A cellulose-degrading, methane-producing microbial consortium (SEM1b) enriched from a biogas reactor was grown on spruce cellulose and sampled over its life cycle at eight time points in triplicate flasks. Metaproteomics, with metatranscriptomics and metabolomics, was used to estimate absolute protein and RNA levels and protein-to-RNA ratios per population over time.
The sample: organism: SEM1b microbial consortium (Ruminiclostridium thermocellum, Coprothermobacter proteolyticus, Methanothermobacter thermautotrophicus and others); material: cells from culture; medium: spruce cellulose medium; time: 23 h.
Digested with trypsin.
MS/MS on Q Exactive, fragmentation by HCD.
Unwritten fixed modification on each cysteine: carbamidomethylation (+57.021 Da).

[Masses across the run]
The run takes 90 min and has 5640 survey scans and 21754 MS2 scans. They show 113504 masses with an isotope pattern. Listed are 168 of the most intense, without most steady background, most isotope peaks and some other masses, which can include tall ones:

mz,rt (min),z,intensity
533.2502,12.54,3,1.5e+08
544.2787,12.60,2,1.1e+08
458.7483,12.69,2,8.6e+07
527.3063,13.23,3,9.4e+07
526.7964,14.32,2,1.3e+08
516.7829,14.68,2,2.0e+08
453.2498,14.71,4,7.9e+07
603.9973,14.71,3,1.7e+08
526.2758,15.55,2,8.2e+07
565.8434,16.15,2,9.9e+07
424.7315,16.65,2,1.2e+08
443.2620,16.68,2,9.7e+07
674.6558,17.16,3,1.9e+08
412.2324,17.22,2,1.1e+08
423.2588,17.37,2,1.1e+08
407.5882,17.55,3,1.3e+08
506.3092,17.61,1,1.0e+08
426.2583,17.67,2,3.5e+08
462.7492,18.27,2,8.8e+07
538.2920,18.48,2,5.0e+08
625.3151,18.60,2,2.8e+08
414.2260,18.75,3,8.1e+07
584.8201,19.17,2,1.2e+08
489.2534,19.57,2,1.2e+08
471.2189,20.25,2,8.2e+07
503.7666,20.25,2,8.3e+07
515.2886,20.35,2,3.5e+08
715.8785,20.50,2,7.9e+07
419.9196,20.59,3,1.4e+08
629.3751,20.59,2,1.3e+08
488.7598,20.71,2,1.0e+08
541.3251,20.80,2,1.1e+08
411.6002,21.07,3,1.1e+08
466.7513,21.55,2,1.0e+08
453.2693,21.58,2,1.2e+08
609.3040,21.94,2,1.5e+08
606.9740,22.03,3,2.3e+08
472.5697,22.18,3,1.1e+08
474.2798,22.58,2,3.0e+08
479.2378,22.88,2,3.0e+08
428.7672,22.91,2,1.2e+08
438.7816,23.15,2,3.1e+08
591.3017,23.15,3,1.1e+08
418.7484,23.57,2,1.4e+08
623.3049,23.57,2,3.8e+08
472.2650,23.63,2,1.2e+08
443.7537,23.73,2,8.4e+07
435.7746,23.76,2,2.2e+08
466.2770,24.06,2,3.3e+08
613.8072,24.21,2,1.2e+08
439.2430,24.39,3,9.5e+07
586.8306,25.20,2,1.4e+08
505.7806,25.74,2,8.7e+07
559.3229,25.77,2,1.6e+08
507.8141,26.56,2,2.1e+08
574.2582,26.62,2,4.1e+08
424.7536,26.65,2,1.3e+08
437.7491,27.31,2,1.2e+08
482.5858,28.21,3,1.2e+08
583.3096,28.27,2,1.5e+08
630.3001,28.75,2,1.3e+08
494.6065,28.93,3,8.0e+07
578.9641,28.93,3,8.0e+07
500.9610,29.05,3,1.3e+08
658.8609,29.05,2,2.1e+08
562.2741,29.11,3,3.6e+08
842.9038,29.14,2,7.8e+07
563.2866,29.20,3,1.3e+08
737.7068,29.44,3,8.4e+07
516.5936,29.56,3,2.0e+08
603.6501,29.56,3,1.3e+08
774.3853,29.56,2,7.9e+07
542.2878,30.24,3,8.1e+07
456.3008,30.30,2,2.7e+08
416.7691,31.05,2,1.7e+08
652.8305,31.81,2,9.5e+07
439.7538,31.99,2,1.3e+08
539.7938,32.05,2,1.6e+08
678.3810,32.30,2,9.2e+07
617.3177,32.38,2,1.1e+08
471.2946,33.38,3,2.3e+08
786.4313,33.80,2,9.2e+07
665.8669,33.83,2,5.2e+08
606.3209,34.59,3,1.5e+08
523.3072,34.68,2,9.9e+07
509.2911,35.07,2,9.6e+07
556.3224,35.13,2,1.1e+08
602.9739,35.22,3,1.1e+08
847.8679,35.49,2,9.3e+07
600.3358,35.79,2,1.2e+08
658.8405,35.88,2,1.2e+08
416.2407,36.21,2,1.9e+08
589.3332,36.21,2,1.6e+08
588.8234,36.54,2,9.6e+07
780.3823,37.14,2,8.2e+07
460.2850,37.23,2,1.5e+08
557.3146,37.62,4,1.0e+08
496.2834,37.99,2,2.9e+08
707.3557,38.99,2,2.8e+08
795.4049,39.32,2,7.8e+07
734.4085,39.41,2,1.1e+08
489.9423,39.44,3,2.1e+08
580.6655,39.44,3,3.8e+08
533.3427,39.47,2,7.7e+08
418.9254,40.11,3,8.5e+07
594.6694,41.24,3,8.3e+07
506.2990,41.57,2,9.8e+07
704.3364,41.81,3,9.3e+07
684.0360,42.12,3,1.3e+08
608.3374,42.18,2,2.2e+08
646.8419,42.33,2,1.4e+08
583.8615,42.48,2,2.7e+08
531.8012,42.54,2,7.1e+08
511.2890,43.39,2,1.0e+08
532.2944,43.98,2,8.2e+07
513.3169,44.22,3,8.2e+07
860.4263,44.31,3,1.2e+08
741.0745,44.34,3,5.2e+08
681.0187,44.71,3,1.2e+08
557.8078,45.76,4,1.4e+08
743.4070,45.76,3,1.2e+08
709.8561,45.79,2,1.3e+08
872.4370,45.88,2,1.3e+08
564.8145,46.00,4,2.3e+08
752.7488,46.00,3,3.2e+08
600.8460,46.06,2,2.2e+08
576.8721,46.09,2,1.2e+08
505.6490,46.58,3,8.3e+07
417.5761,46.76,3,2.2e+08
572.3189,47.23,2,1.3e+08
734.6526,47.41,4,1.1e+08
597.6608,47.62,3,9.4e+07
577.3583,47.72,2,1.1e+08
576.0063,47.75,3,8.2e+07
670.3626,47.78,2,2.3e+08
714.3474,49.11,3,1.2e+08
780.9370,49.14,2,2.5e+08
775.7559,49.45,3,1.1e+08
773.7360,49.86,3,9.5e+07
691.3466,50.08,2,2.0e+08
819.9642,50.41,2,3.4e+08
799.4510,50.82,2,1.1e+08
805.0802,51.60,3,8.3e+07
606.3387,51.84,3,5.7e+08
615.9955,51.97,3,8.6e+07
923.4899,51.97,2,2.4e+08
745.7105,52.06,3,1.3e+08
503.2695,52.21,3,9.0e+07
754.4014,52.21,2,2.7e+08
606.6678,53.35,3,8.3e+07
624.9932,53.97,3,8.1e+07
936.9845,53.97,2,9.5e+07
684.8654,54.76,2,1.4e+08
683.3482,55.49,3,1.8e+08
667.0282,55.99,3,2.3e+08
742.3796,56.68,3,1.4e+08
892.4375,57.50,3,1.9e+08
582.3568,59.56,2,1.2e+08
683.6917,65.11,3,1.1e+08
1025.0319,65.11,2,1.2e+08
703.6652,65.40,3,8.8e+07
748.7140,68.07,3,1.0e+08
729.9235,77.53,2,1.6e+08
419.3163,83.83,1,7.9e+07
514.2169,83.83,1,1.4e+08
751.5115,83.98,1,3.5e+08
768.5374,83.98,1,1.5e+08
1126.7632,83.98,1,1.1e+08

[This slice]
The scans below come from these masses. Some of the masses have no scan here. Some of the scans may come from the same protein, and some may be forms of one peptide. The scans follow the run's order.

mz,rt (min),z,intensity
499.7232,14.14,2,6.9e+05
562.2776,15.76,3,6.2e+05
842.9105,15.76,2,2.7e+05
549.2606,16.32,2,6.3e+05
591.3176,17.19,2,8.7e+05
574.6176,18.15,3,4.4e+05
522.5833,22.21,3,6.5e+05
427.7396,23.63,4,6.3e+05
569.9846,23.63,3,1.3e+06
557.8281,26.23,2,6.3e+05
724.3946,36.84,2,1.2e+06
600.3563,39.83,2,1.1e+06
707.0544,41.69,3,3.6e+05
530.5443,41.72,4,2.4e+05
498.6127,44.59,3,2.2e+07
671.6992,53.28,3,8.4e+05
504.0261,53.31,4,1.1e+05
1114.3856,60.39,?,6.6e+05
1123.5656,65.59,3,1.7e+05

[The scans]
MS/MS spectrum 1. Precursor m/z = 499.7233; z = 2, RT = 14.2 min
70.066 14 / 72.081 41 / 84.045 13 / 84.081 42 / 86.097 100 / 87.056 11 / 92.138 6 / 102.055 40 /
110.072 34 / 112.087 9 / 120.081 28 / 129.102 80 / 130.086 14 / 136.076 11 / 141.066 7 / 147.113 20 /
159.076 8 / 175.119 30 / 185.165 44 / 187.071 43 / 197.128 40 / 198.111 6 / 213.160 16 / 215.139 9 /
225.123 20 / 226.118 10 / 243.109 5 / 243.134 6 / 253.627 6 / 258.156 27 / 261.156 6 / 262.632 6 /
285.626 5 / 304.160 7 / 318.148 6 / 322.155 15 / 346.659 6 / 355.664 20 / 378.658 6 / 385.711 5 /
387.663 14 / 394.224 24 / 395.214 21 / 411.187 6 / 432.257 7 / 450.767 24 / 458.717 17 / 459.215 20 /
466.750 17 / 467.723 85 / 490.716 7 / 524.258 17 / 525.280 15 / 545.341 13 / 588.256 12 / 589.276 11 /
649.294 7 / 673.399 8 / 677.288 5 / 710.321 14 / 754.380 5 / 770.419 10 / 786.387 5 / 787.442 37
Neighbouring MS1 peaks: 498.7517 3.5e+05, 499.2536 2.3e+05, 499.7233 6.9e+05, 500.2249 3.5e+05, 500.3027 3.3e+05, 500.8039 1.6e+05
Call: [Gln->pyro-Glu]-QLGEEHM[Oxidation]R
Estimated probability: 99%
Not ruled out: none close
From: Phosphopentomutase (deoB, B5Y8P0, Coprothermobacter proteolyticus)
Fragment matches:
- 84.045: a1
- 86.097: L/I immonium
- 102.055: E immonium
- 110.072: H immonium
- 112.087: R-17 immonium
- 175.119: y1
- 197.128: a2
- 225.123: b2
- 258.156: y2-64
- 285.626: y4-18^2+
- 322.155: y2
- 355.664: y6-64^2+
- 378.658: y6-18^2+
- 387.663: y6^2+
- 395.214: y3-64
- 411.187: b4
- 459.215: y3
- 467.723: prec-64^2+
- 490.716: prec-18^2+
- 524.258: y4-64
- 588.256: y4
- 649.294: a6
- 677.288: b6
- 710.321: y6-64

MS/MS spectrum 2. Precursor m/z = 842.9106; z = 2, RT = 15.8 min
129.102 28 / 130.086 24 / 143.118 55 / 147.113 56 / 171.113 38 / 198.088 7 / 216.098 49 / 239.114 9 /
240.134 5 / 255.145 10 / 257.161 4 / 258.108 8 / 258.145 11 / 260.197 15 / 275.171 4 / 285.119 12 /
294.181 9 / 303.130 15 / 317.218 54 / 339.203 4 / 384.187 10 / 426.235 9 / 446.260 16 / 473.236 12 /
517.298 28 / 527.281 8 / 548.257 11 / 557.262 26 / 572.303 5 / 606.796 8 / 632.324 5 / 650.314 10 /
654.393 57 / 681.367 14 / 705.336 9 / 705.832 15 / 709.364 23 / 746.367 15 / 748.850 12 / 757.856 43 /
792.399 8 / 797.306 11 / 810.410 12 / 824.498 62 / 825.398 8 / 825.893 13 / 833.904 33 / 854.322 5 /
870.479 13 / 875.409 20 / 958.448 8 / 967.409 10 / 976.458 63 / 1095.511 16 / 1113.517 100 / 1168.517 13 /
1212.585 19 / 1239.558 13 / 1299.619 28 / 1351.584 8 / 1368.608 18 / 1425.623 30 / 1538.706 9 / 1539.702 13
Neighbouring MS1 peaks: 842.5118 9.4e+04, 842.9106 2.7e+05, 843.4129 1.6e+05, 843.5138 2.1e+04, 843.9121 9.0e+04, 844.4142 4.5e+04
Call: GISQSVHTENDAEGIK
Estimated probability: 99%
Not ruled out: none close
From: Phosphopentomutase (deoB, B5Y8P0, Coprothermobacter proteolyticus)
Fragment matches:
- 129.102: y1-18
- 130.086: y1-17
- 143.118: a2
- 147.113: y1
- 171.113: b2
- 198.088: internal SQ-18
- 216.098: internal SQ
- 239.114: internal HT
- 240.134: b3-18
- 258.108: internal AEG
- 258.145: b3
- 260.197: y2
- 285.119: internal SQS-18
- 303.130: internal SQS
- 317.218: y3
- 446.260: y4
- 473.236: b5
- 517.298: y5
- 548.257: y10-18^2+
- 557.262: y10^2+
- 572.303: b6
- 606.796: y11^2+
- 632.324: y6
- 650.314: y12^2+
- 681.367: a7
- 705.336: y13-18^2+
- 705.832: y13-17^2+
- 709.364: b7
- 746.367: y7
- 748.850: y14-18^2+
- 757.856: y14^2+
- 792.399: b8-18
- 810.410: b8
- 833.904: prec-18^2+
- 875.409: y8
- 958.448: y9-18
- 976.458: y9
- 1095.511: y10-18
- 1113.517: y10
- 1168.517: b11
- 1212.585: y11
- 1239.558: b12
- 1299.619: y12
- 1351.584: b13-17
- 1368.608: b13
- 1425.623: b14
- 1538.706: b15
- 1539.702: b15 M+1

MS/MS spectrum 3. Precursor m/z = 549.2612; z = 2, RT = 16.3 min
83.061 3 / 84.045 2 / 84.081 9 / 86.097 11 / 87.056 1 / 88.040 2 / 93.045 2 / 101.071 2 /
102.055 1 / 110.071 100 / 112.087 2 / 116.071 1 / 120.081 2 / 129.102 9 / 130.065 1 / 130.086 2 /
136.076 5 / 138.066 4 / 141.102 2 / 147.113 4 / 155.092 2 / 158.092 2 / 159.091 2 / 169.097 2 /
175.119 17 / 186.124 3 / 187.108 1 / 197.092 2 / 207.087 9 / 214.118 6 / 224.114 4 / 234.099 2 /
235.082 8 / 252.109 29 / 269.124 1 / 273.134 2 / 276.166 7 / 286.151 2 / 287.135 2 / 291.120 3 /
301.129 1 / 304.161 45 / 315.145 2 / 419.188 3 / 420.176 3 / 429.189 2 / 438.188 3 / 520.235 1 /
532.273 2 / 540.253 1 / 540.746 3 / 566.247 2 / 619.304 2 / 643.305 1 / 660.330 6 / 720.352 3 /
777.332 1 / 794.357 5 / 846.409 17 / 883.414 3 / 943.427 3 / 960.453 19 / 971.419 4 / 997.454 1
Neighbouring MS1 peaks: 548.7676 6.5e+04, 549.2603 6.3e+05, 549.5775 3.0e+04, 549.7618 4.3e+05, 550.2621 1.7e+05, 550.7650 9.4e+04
Call: HNWQIDER
Estimated probability: 99%
Not ruled out: none close
From: cysteine-S-conjugate beta-lyase (Cthe_2800, A3DJ70, Acetivibrio thermocellus)
Fragment matches:
- 84.045: E-18 immonium
- 86.097: L/I immonium
- 87.056: N immonium
- 88.040: D immonium
- 101.071: Q immonium
- 102.055: E immonium
- 110.071: H immonium
- 112.087: R-17 immonium
- 158.092: y1-17
- 159.091: W immonium
- 175.119: y1
- 224.114: a2
- 234.099: b2-18
- 235.082: b2-17
- 252.109: b2
- 273.134: internal NW-28
- 286.151: y2-18
- 287.135: y2-17
- 301.129: internal NW
- 304.161: y2
- 315.145: internal WQ
- 419.188: y3
- 420.176: b3-18
- 429.189: internal NWQ
- 438.188: b3
- 532.273: y4
- 540.253: prec-18^2+
- 540.746: prec-17^2+
- 566.247: b4
- 643.305: y5-17
- 660.330: y5
- 777.332: b6-17
- 794.357: b6
- 846.409: y6
- 943.427: y7-17
- 960.453: y7

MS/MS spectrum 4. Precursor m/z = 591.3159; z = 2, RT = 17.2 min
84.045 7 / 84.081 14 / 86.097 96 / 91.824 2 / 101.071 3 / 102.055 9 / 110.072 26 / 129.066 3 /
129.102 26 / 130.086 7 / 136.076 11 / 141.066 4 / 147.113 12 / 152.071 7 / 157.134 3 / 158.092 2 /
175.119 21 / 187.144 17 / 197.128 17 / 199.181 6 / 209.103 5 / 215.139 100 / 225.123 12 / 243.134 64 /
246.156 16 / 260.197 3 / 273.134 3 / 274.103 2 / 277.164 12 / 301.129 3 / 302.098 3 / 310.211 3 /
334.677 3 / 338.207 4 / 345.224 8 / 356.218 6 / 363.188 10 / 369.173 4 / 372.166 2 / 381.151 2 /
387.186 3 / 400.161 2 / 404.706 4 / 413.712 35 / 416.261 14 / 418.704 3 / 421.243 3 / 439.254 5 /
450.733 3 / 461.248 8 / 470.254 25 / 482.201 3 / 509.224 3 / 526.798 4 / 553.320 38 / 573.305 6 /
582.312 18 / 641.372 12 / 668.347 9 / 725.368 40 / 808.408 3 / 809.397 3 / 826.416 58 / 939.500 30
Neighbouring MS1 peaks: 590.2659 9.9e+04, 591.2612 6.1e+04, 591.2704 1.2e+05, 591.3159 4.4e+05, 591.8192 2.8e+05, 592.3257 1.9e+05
Call: ELLTGDHAVAR
Estimated probability: 90%
Not ruled out: none close
From: Phosphopentomutase (deoB, B5Y8P0, Coprothermobacter proteolyticus)
Fragment matches:
- 84.045: E-18 immonium
- 86.097: L/I immonium
- 102.055: a1
- 110.072: H immonium
- 158.092: y1-17
- 175.119: y1
- 209.103: internal HA
- 215.139: a2
- 225.123: b2-18
- 243.134: b2
- 246.156: y2
- 274.103: internal TGD
- 277.164: y5^2+
- 334.677: y6^2+
- 338.207: b3-18
- 345.224: y3
- 356.218: b3
- 363.188: y7^2+
- 381.151: internal GDHA
- 387.186: internal LTGD
- 404.706: y8-18^2+
- 413.712: y8^2+
- 416.261: y4
- 439.254: b4-18
- 461.248: y9-18^2+
- 470.254: y9^2+
- 526.798: y10^2+
- 553.320: y5
- 582.312: prec-18^2+
- 668.347: y6
- 725.368: y7
- 808.408: y8-18
- 809.397: y8-17
- 826.416: y8
- 939.500: y9

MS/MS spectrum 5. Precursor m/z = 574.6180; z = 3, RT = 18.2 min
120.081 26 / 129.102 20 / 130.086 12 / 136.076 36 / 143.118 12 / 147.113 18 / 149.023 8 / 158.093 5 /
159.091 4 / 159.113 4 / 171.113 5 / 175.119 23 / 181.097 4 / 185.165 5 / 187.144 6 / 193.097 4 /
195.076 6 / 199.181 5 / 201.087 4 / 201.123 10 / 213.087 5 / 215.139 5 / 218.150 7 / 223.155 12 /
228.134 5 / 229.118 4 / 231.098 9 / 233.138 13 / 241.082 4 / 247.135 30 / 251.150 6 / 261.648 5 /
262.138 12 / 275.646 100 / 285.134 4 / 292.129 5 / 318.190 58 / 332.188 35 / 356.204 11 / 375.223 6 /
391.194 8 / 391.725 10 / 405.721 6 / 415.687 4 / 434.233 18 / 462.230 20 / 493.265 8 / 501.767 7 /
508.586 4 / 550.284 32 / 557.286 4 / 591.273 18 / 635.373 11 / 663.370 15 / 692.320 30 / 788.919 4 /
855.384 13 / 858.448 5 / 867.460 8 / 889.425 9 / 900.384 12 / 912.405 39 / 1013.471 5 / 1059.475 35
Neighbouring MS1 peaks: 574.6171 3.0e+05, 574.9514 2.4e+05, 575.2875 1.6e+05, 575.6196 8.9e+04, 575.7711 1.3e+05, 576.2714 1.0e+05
Call: RAQHGIFGYTEASER
Estimated probability: 99%
Not ruled out: none close
From: cysteine-S-conjugate beta-lyase (Cthe_2800, A3DJ70, Acetivibrio thermocellus)
Fragment matches:
- 120.081: F immonium
- 136.076: Y immonium
- 143.118: internal GI-28
- 158.093: y1-17
- 171.113: internal GI
- 175.119: y1
- 201.087: internal EA
- 213.087: internal TE-18
- 231.098: internal TE
- 247.135: b4^2+
- 275.646: b5^2+
- 332.188: b6^2+
- 356.204: b3
- 391.194: y3
- 405.721: b7^2+
- 434.233: b8^2+
- 462.230: y4
- 493.265: b4
- 550.284: b5
- 557.286: b10-18^2+
- 591.273: y5
- 635.373: a6
- 663.370: b6
- 692.320: y6
- 855.384: y7
- 867.460: b8
- 912.405: y8
- 1059.475: y9

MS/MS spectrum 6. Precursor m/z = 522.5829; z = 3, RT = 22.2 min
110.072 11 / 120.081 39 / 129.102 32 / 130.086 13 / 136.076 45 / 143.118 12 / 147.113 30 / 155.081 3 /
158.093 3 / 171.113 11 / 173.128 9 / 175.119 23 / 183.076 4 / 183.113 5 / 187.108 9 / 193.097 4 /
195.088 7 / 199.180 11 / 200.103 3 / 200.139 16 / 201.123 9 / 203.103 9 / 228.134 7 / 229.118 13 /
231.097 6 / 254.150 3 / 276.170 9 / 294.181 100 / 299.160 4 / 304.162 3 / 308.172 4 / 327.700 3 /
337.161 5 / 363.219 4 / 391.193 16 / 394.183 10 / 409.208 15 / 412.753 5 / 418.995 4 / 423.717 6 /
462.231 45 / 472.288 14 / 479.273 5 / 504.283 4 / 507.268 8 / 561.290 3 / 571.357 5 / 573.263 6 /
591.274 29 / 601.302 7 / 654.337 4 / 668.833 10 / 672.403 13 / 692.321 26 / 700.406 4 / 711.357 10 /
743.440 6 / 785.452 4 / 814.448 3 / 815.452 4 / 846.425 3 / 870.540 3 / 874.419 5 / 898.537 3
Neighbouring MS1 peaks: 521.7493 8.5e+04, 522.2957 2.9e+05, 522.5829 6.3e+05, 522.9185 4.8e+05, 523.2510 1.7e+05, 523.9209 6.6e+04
Compared with scan 5, this peptide measures about 156.11 Da lighter. Recurring here: that scan's y1, y3, y4, y5 and y6. Moved by the same mass: scan 5's b3 to 200.103 (b2 here), b4 to 337.161 (b3 here), b5 to 394.183 (b4 here), b6 to 507.268 (b5 here), b8 to 711.357 (b7 here).
Call: AQHGIFGYTEASER
Estimated probability: 99%
Not ruled out: none close
From: cysteine-S-conjugate beta-lyase (Cthe_2800, A3DJ70, Acetivibrio thermocellus)
Fragment matches:
- 110.072: H immonium
- 120.081: F immonium
- 136.076: Y immonium
- 158.093: y1-17
- 175.119: y1
- 183.076: b2-17
- 200.103: b2
- 304.162: y2
- 308.172: internal HGI
- 337.161: b3
- 391.193: y3
- 394.183: b4
- 462.231: y4
- 479.273: a5
- 507.268: b5
- 573.263: y5-18
- 591.274: y5
- 654.337: b6
- 692.321: y6
- 711.357: b7
- 846.425: a8
- 874.419: b8

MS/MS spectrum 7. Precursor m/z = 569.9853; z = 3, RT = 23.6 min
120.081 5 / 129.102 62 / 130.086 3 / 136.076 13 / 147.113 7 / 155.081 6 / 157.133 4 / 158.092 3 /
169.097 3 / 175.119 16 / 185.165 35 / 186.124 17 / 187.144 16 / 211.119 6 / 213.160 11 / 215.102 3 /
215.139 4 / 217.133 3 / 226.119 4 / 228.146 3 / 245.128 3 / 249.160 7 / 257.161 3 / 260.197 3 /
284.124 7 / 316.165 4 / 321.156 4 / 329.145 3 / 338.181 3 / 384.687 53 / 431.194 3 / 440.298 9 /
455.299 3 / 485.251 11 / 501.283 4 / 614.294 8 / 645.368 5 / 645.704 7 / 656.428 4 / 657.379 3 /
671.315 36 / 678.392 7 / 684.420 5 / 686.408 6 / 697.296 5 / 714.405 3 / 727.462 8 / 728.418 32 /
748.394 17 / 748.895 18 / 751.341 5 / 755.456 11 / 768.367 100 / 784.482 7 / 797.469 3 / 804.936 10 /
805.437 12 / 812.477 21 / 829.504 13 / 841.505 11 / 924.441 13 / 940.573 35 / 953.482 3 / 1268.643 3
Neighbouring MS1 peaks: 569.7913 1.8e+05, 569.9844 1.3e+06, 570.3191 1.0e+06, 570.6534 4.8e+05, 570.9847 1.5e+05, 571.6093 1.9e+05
Call: VIARPFAGKPGEFYR
Estimated probability: 99%
Not ruled out: none close
From: Phosphopentomutase (deoB, B5Y8P0, Coprothermobacter proteolyticus)
Fragment matches:
- 120.081: F immonium
- 136.076: Y immonium
- 155.081: internal PG
- 158.092: y1-17
- 175.119: y1
- 185.165: a2
- 186.124: internal GK
- 213.160: b2
- 217.133: internal PF-28
- 228.146: internal AR
- 245.128: internal PF
- 257.161: internal AGK
- 284.124: internal PGE
- 316.165: internal PFA
- 321.156: y2-17
- 338.181: y2
- 384.687: y6^2+
- 431.194: internal PGEF
- 440.298: b4
- 485.251: y3
- 501.283: internal PFAGK
- 614.294: y4
- 656.428: a6
- 671.315: y5
- 684.420: b6
- 727.462: a7
- 748.394: y13^2+
- 748.895: y13^2+ M+1
- 751.341: y6-17
- 755.456: b7
- 768.367: y6
- 784.482: a8
- 804.936: y14^2+
- 805.437: y14^2+ M+1
- 812.477: b8
- 940.573: b9
- 953.482: y8
- 1268.643: y11

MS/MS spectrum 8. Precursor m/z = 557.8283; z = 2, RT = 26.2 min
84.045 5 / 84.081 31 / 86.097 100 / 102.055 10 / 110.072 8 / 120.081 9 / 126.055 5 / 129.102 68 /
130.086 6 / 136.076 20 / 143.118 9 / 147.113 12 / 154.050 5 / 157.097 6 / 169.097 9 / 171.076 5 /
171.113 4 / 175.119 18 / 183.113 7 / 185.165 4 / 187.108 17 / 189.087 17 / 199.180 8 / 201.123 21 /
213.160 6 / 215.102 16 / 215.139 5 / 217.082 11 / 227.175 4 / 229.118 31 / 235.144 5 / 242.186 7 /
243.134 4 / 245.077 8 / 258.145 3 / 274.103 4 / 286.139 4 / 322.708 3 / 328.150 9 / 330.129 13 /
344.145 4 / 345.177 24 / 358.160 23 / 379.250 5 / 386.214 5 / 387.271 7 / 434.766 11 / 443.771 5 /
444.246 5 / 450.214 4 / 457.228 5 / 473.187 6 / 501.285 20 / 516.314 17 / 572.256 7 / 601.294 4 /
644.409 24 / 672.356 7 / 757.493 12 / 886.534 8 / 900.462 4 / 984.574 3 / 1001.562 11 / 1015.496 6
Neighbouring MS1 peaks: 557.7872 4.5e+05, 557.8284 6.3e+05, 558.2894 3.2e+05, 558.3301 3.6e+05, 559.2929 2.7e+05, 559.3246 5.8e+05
Call: IDELKEVLR
Estimated probability: 99%
Not ruled out: none close
From: cysteine-S-conjugate beta-lyase (Cthe_2800, A3DJ70, Acetivibrio thermocellus)
Fragment matches:
- 84.045: E-18 immonium
- 84.081: K-17 immonium
- 86.097: L/I immonium
- 102.055: E immonium
- 175.119: y1
- 185.165: internal VL-28
- 201.123: a2
- 213.160: internal VL
- 215.139: internal EL-28
- 217.082: internal DE-28
- 229.118: b2
- 242.186: internal LK
- 243.134: internal EL
- 245.077: internal DE
- 258.145: internal KE
- 322.708: y5^2+
- 358.160: b3
- 379.250: y6^2+
- 387.271: y3
- 434.766: y7-18^2+
- 443.771: y7^2+
- 501.285: y8^2+
- 516.314: y4
- 644.409: y5
- 757.493: y6
- 886.534: y7
- 1001.562: y8

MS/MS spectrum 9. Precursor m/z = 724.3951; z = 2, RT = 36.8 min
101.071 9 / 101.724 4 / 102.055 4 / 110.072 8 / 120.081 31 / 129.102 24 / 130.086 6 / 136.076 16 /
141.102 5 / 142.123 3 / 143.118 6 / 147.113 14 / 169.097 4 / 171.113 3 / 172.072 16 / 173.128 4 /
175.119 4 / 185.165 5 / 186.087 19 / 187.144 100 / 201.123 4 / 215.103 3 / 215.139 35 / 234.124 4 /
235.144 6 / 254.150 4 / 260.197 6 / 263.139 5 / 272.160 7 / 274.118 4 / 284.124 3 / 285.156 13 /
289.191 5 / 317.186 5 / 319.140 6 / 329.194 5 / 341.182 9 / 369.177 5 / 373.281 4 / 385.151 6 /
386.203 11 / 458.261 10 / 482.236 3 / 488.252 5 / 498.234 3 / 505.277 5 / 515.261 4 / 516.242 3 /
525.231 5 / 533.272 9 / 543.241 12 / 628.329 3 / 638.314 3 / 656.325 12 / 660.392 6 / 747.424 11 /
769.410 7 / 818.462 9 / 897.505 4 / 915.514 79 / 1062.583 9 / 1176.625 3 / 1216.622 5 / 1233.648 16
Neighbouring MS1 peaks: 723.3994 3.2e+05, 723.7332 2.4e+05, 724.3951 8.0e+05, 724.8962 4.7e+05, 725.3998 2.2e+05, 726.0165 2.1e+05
Call: TLGNFPASGTEIIK
Estimated probability: 99%
Not ruled out: none close
From: Phosphopentomutase (deoB, B5Y8P0, Coprothermobacter proteolyticus)
Fragment matches:
- 102.055: E immonium
- 120.081: F immonium
- 129.102: y1-18
- 130.086: y1-17
- 141.102: internal PA-28
- 143.118: internal LG-28
- 147.113: y1
- 169.097: internal PA
- 171.113: internal LG
- 172.072: internal GN
- 187.144: a2
- 215.139: b2
- 254.150: b3-18
- 260.197: y2
- 272.160: b3
- 285.156: internal LGN
- 319.140: internal GNF
- 369.177: b4-17
- 373.281: y3
- 386.203: b4
- 458.261: y9^2+
- 505.277: a5
- 515.261: b5-18
- 516.242: b5-17
- 533.272: b5
- 543.241: internal PASGTE
- 660.392: y6
- 747.424: y7
- 818.462: y8
- 897.505: y9-18
- 915.514: y9
- 1062.583: y10
- 1176.625: y11
- 1216.622: y12-17
- 1233.648: y12

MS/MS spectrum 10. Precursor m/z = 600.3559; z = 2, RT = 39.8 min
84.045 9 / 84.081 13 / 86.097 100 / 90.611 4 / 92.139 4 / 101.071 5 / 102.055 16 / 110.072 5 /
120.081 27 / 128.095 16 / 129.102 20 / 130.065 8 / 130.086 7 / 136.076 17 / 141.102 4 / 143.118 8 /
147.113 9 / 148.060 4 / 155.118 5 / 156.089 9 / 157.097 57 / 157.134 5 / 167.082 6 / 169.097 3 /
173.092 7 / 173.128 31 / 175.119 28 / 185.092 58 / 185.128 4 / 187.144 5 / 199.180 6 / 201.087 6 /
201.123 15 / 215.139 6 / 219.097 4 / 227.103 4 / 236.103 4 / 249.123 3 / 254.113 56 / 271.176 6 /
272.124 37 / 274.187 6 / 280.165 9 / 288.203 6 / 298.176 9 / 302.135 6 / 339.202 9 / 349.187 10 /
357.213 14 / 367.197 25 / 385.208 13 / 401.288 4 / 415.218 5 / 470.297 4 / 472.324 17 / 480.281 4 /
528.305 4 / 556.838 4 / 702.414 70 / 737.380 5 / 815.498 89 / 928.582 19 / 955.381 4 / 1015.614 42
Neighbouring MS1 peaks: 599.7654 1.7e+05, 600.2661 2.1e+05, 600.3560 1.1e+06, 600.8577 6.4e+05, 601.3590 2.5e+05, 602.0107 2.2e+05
Call: SPSIITEAIIR
Estimated probability: 99%
Not ruled out: none close
From: cysteine-S-conjugate beta-lyase (Cthe_2800, A3DJ70, Acetivibrio thermocellus)
Fragment matches:
- 84.045: E-18 immonium
- 86.097: L/I immonium
- 102.055: E immonium
- 157.097: a2
- 157.134: internal AI-28
- 167.082: b2-18
- 173.092: internal EA-28
- 173.128: internal SI-28
- 175.119: y1
- 185.092: b2
- 185.128: internal AI
- 187.144: internal IT-28
- 201.087: internal EA
- 201.123: internal SI
- 215.139: internal IT
- 254.113: b3-18
- 271.176: y2-17
- 272.124: b3
- 280.165: internal PSI-18
- 288.203: y2
- 298.176: internal PSI
- 302.135: internal TEA
- 357.213: a4
- 367.197: b4-18
- 385.208: b4
- 401.288: y3
- 415.218: internal ITEA
- 472.324: y4
- 480.281: b5-18
- 556.838: y10^2+
- 702.414: y6
- 815.498: y7
- 928.582: y8
- 1015.614: y9

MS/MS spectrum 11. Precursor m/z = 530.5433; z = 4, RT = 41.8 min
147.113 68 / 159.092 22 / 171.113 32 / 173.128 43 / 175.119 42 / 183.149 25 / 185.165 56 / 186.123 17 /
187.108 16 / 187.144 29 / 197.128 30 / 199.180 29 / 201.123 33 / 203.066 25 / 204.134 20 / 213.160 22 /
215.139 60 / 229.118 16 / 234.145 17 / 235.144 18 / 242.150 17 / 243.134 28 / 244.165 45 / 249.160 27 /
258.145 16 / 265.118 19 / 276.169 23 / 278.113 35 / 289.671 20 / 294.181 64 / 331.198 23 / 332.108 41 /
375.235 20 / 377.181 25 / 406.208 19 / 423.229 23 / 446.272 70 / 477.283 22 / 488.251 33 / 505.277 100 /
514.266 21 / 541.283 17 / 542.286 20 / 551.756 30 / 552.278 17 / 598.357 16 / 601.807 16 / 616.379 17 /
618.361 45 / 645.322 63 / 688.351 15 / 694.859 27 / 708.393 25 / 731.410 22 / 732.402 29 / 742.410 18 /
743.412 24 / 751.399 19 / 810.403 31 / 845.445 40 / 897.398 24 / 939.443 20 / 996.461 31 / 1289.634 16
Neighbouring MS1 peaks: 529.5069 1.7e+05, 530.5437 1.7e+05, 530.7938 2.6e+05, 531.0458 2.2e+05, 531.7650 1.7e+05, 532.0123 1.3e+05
Call: KYNVILVSDEIHSDLVFK
Estimated probability: 99%
Not ruled out: none close
From: cysteine-S-conjugate beta-lyase (Cthe_2800, A3DJ70, Acetivibrio thermocellus)
Fragment matches:
- 147.113: y1
- 197.128: y3^2+
- 276.169: y2-18
- 294.181: y2
- 332.108: internal SDE
- 377.181: internal YNV
- 406.208: b3
- 423.229: y7^2+
- 477.283: a4
- 488.251: b4-17
- 505.277: b4
- 601.807: y10^2+
- 618.361: b5
- 645.322: y11^2+
- 694.859: y12^2+
- 708.393: y6
- 751.399: y13^2+
- 845.445: y7
- 1289.634: y11

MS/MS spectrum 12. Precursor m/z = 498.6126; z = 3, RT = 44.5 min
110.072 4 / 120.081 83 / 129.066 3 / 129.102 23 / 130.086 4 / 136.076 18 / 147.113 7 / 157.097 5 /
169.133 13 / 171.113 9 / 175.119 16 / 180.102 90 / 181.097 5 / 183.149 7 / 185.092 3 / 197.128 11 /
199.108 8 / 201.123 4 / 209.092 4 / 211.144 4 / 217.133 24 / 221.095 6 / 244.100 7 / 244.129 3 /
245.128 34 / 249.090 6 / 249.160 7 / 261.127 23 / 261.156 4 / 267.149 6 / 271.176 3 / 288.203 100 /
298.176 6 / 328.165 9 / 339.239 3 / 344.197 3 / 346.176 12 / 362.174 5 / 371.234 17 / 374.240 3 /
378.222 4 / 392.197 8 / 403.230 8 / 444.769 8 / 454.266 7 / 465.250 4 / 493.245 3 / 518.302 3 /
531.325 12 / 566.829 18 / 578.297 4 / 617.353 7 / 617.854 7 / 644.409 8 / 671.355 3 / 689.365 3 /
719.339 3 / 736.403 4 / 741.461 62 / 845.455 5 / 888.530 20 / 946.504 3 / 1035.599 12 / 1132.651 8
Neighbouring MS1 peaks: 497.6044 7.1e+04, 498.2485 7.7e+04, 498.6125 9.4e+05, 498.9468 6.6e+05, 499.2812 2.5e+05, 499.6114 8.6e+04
Call: unassigned

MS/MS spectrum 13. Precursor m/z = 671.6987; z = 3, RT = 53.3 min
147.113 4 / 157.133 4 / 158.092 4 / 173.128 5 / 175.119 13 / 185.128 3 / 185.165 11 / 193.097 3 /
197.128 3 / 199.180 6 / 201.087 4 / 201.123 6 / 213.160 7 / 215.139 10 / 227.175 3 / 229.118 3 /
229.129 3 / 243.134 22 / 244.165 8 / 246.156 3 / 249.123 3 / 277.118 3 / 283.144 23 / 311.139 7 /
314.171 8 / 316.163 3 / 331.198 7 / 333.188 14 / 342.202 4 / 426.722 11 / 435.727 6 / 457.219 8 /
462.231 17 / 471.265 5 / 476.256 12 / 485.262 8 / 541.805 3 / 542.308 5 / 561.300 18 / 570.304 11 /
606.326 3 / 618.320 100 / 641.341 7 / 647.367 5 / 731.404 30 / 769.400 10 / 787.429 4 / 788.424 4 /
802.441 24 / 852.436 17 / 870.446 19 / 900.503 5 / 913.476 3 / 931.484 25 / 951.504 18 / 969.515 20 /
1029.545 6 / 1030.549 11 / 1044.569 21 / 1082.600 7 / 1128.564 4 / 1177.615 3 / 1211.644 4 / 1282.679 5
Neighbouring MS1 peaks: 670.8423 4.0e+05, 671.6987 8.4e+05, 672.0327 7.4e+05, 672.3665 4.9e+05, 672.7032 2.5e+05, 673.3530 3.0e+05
Call: GYVHIAQTVIEALGVESAR
Estimated probability: 99%
Not ruled out: none close
From: Phosphopentomutase (deoB, B5Y8P0, Coprothermobacter proteolyticus)
Fragment matches:
- 157.133: internal IA-28
- 158.092: y1-17
- 173.128: internal TV-28
- 175.119: y1
- 185.128: internal IA
- 185.165: internal VI-28
- 193.097: a2
- 201.087: internal EA
- 201.123: internal TV
- 213.160: internal VI
- 215.139: internal IE-28
- 229.118: internal VE
- 229.129: y2-17
- 243.134: internal IE
- 246.156: y2
- 314.171: internal IEA
- 316.163: y3-17
- 333.188: y3
- 342.202: internal VIE
- 426.722: b8-18^2+
- 435.727: b8^2+
- 457.219: b4
- 462.231: y4
- 476.256: b9-18^2+
- 485.262: b9^2+
- 541.805: b10^2+
- 542.308: a5
- 561.300: y5
- 570.304: b5
- 606.326: b11^2+
- 618.320: y6
- 641.341: b6
- 731.404: y7
- 769.400: b7
- 802.441: y8
- 852.436: b8-18
- 870.446: b8
- 913.476: y9-18
- 931.484: y9
- 951.504: b9-18
- 969.515: b9
- 1044.569: y10
- 1082.600: b10
- 1211.644: b11
- 1282.679: b12

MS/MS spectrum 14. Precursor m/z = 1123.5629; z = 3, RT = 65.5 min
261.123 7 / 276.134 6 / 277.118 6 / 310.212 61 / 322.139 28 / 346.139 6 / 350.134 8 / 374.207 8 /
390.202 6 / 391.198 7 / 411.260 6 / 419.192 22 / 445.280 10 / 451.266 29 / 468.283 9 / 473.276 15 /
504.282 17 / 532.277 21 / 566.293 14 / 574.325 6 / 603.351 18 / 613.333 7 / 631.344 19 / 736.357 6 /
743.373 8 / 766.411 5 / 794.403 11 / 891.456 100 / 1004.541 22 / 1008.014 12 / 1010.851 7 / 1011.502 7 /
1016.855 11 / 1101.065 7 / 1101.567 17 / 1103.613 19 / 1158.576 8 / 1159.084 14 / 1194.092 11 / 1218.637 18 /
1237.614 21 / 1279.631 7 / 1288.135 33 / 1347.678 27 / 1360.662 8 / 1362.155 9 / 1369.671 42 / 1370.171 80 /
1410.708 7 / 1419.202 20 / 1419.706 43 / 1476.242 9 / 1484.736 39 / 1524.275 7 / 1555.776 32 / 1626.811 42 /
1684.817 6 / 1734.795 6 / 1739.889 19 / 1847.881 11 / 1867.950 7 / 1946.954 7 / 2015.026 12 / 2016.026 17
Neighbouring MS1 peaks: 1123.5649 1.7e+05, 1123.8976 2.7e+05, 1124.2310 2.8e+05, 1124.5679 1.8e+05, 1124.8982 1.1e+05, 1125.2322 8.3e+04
Call: TGYPIVYTSADSVFQIAAHEDVIPVEDLYR
Estimated probability: 99%
Not ruled out: none close
From: Phosphopentomutase (deoB, B5Y8P0, Coprothermobacter proteolyticus)
Fragment matches:
- 261.123: internal YP
- 276.134: internal FQ
- 310.212: internal PIV
- 322.139: b3
- 374.207: internal YPI
- 391.198: a4
- 419.192: b4
- 451.266: y3
- 473.276: internal YPIV
- 504.282: a5
- 532.277: b5
- 566.293: y4
- 574.325: internal PIVYT
- 603.351: a6
- 613.333: b6-18
- 631.344: b6
- 766.411: a7
- 794.403: b7
- 891.456: y7
- 1004.541: y8
- 1008.014: y17^2+
- 1011.502: b19^2+
- 1101.065: y19^2+
- 1101.567: y19^2+ M+1
- 1103.613: y9
- 1158.576: y20^2+
- 1159.084: y20^2+ M+1
- 1194.092: y21^2+
- 1218.637: y10
- 1237.614: y22^2+
- 1279.631: b24-17^2+
- 1288.135: b24^2+
- 1347.678: y11
- 1360.662: y24-18^2+
- 1369.671: y24^2+
- 1370.171: y24^2+ M+1
- 1419.202: y25^2+
- 1419.706: y25^2+ M+1
- 1484.736: y12
- 1524.275: y27^2+
- 1555.776: y13
- 1626.811: y14
- 1739.889: y15
- 1867.950: y16
- 2015.026: y17
- 2016.026: y17 M+1

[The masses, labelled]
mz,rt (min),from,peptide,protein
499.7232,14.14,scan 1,[Gln->pyro-Glu]-QLGEEHM[Oxidation]R,deoB
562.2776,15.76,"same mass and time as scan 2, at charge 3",GISQSVHTENDAEGIK,deoB
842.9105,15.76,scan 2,GISQSVHTENDAEGIK,deoB
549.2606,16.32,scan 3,HNWQIDER,cysteine-S-conjugate beta-lyase (A3DJ70)
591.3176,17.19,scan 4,ELLTGDHAVAR,deoB
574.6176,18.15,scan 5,RAQHGIFGYTEASER,cysteine-S-conjugate beta-lyase (A3DJ70)
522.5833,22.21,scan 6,AQHGIFGYTEASER,cysteine-S-conjugate beta-lyase (A3DJ70)
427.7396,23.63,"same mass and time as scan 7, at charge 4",VIARPFAGKPGEFYR,deoB
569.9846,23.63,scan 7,VIARPFAGKPGEFYR,deoB
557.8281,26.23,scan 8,IDELKEVLR,cysteine-S-conjugate beta-lyase (A3DJ70)
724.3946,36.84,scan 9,TLGNFPASGTEIIK,deoB
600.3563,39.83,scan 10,SPSIITEAIIR,cysteine-S-conjugate beta-lyase (A3DJ70)
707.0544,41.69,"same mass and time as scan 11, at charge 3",KYNVILVSDEIHSDLVFK,cysteine-S-conjugate beta-lyase (A3DJ70)
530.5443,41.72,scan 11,KYNVILVSDEIHSDLVFK,cysteine-S-conjugate beta-lyase (A3DJ70)
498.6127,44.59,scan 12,unassigned,-
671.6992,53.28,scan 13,GYVHIAQTVIEALGVESAR,deoB
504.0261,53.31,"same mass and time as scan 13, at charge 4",GYVHIAQTVIEALGVESAR,deoB
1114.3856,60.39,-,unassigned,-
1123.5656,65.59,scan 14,TGYPIVYTSADSVFQIAAHEDVIPVEDLYR,deoB

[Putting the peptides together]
- Scans 1, 2, 4, 7, 9, 13 and 14: 7 peptides of Phosphopentomutase (deoB, B5Y8P0, Coprothermobacter proteolyticus). These scans cover residues 123-174, 181-206, 247-262 and 364-382 of its 393 residues.
- Scans 3, 5, 6, 8, 10 and 11: 6 peptides of cysteine-S-conjugate beta-lyase (Cthe_2800, A3DJ70, Acetivibrio thermocellus). These scans cover residues 43-68, 81-88, 180-188 and 192-209 of its 393 residues.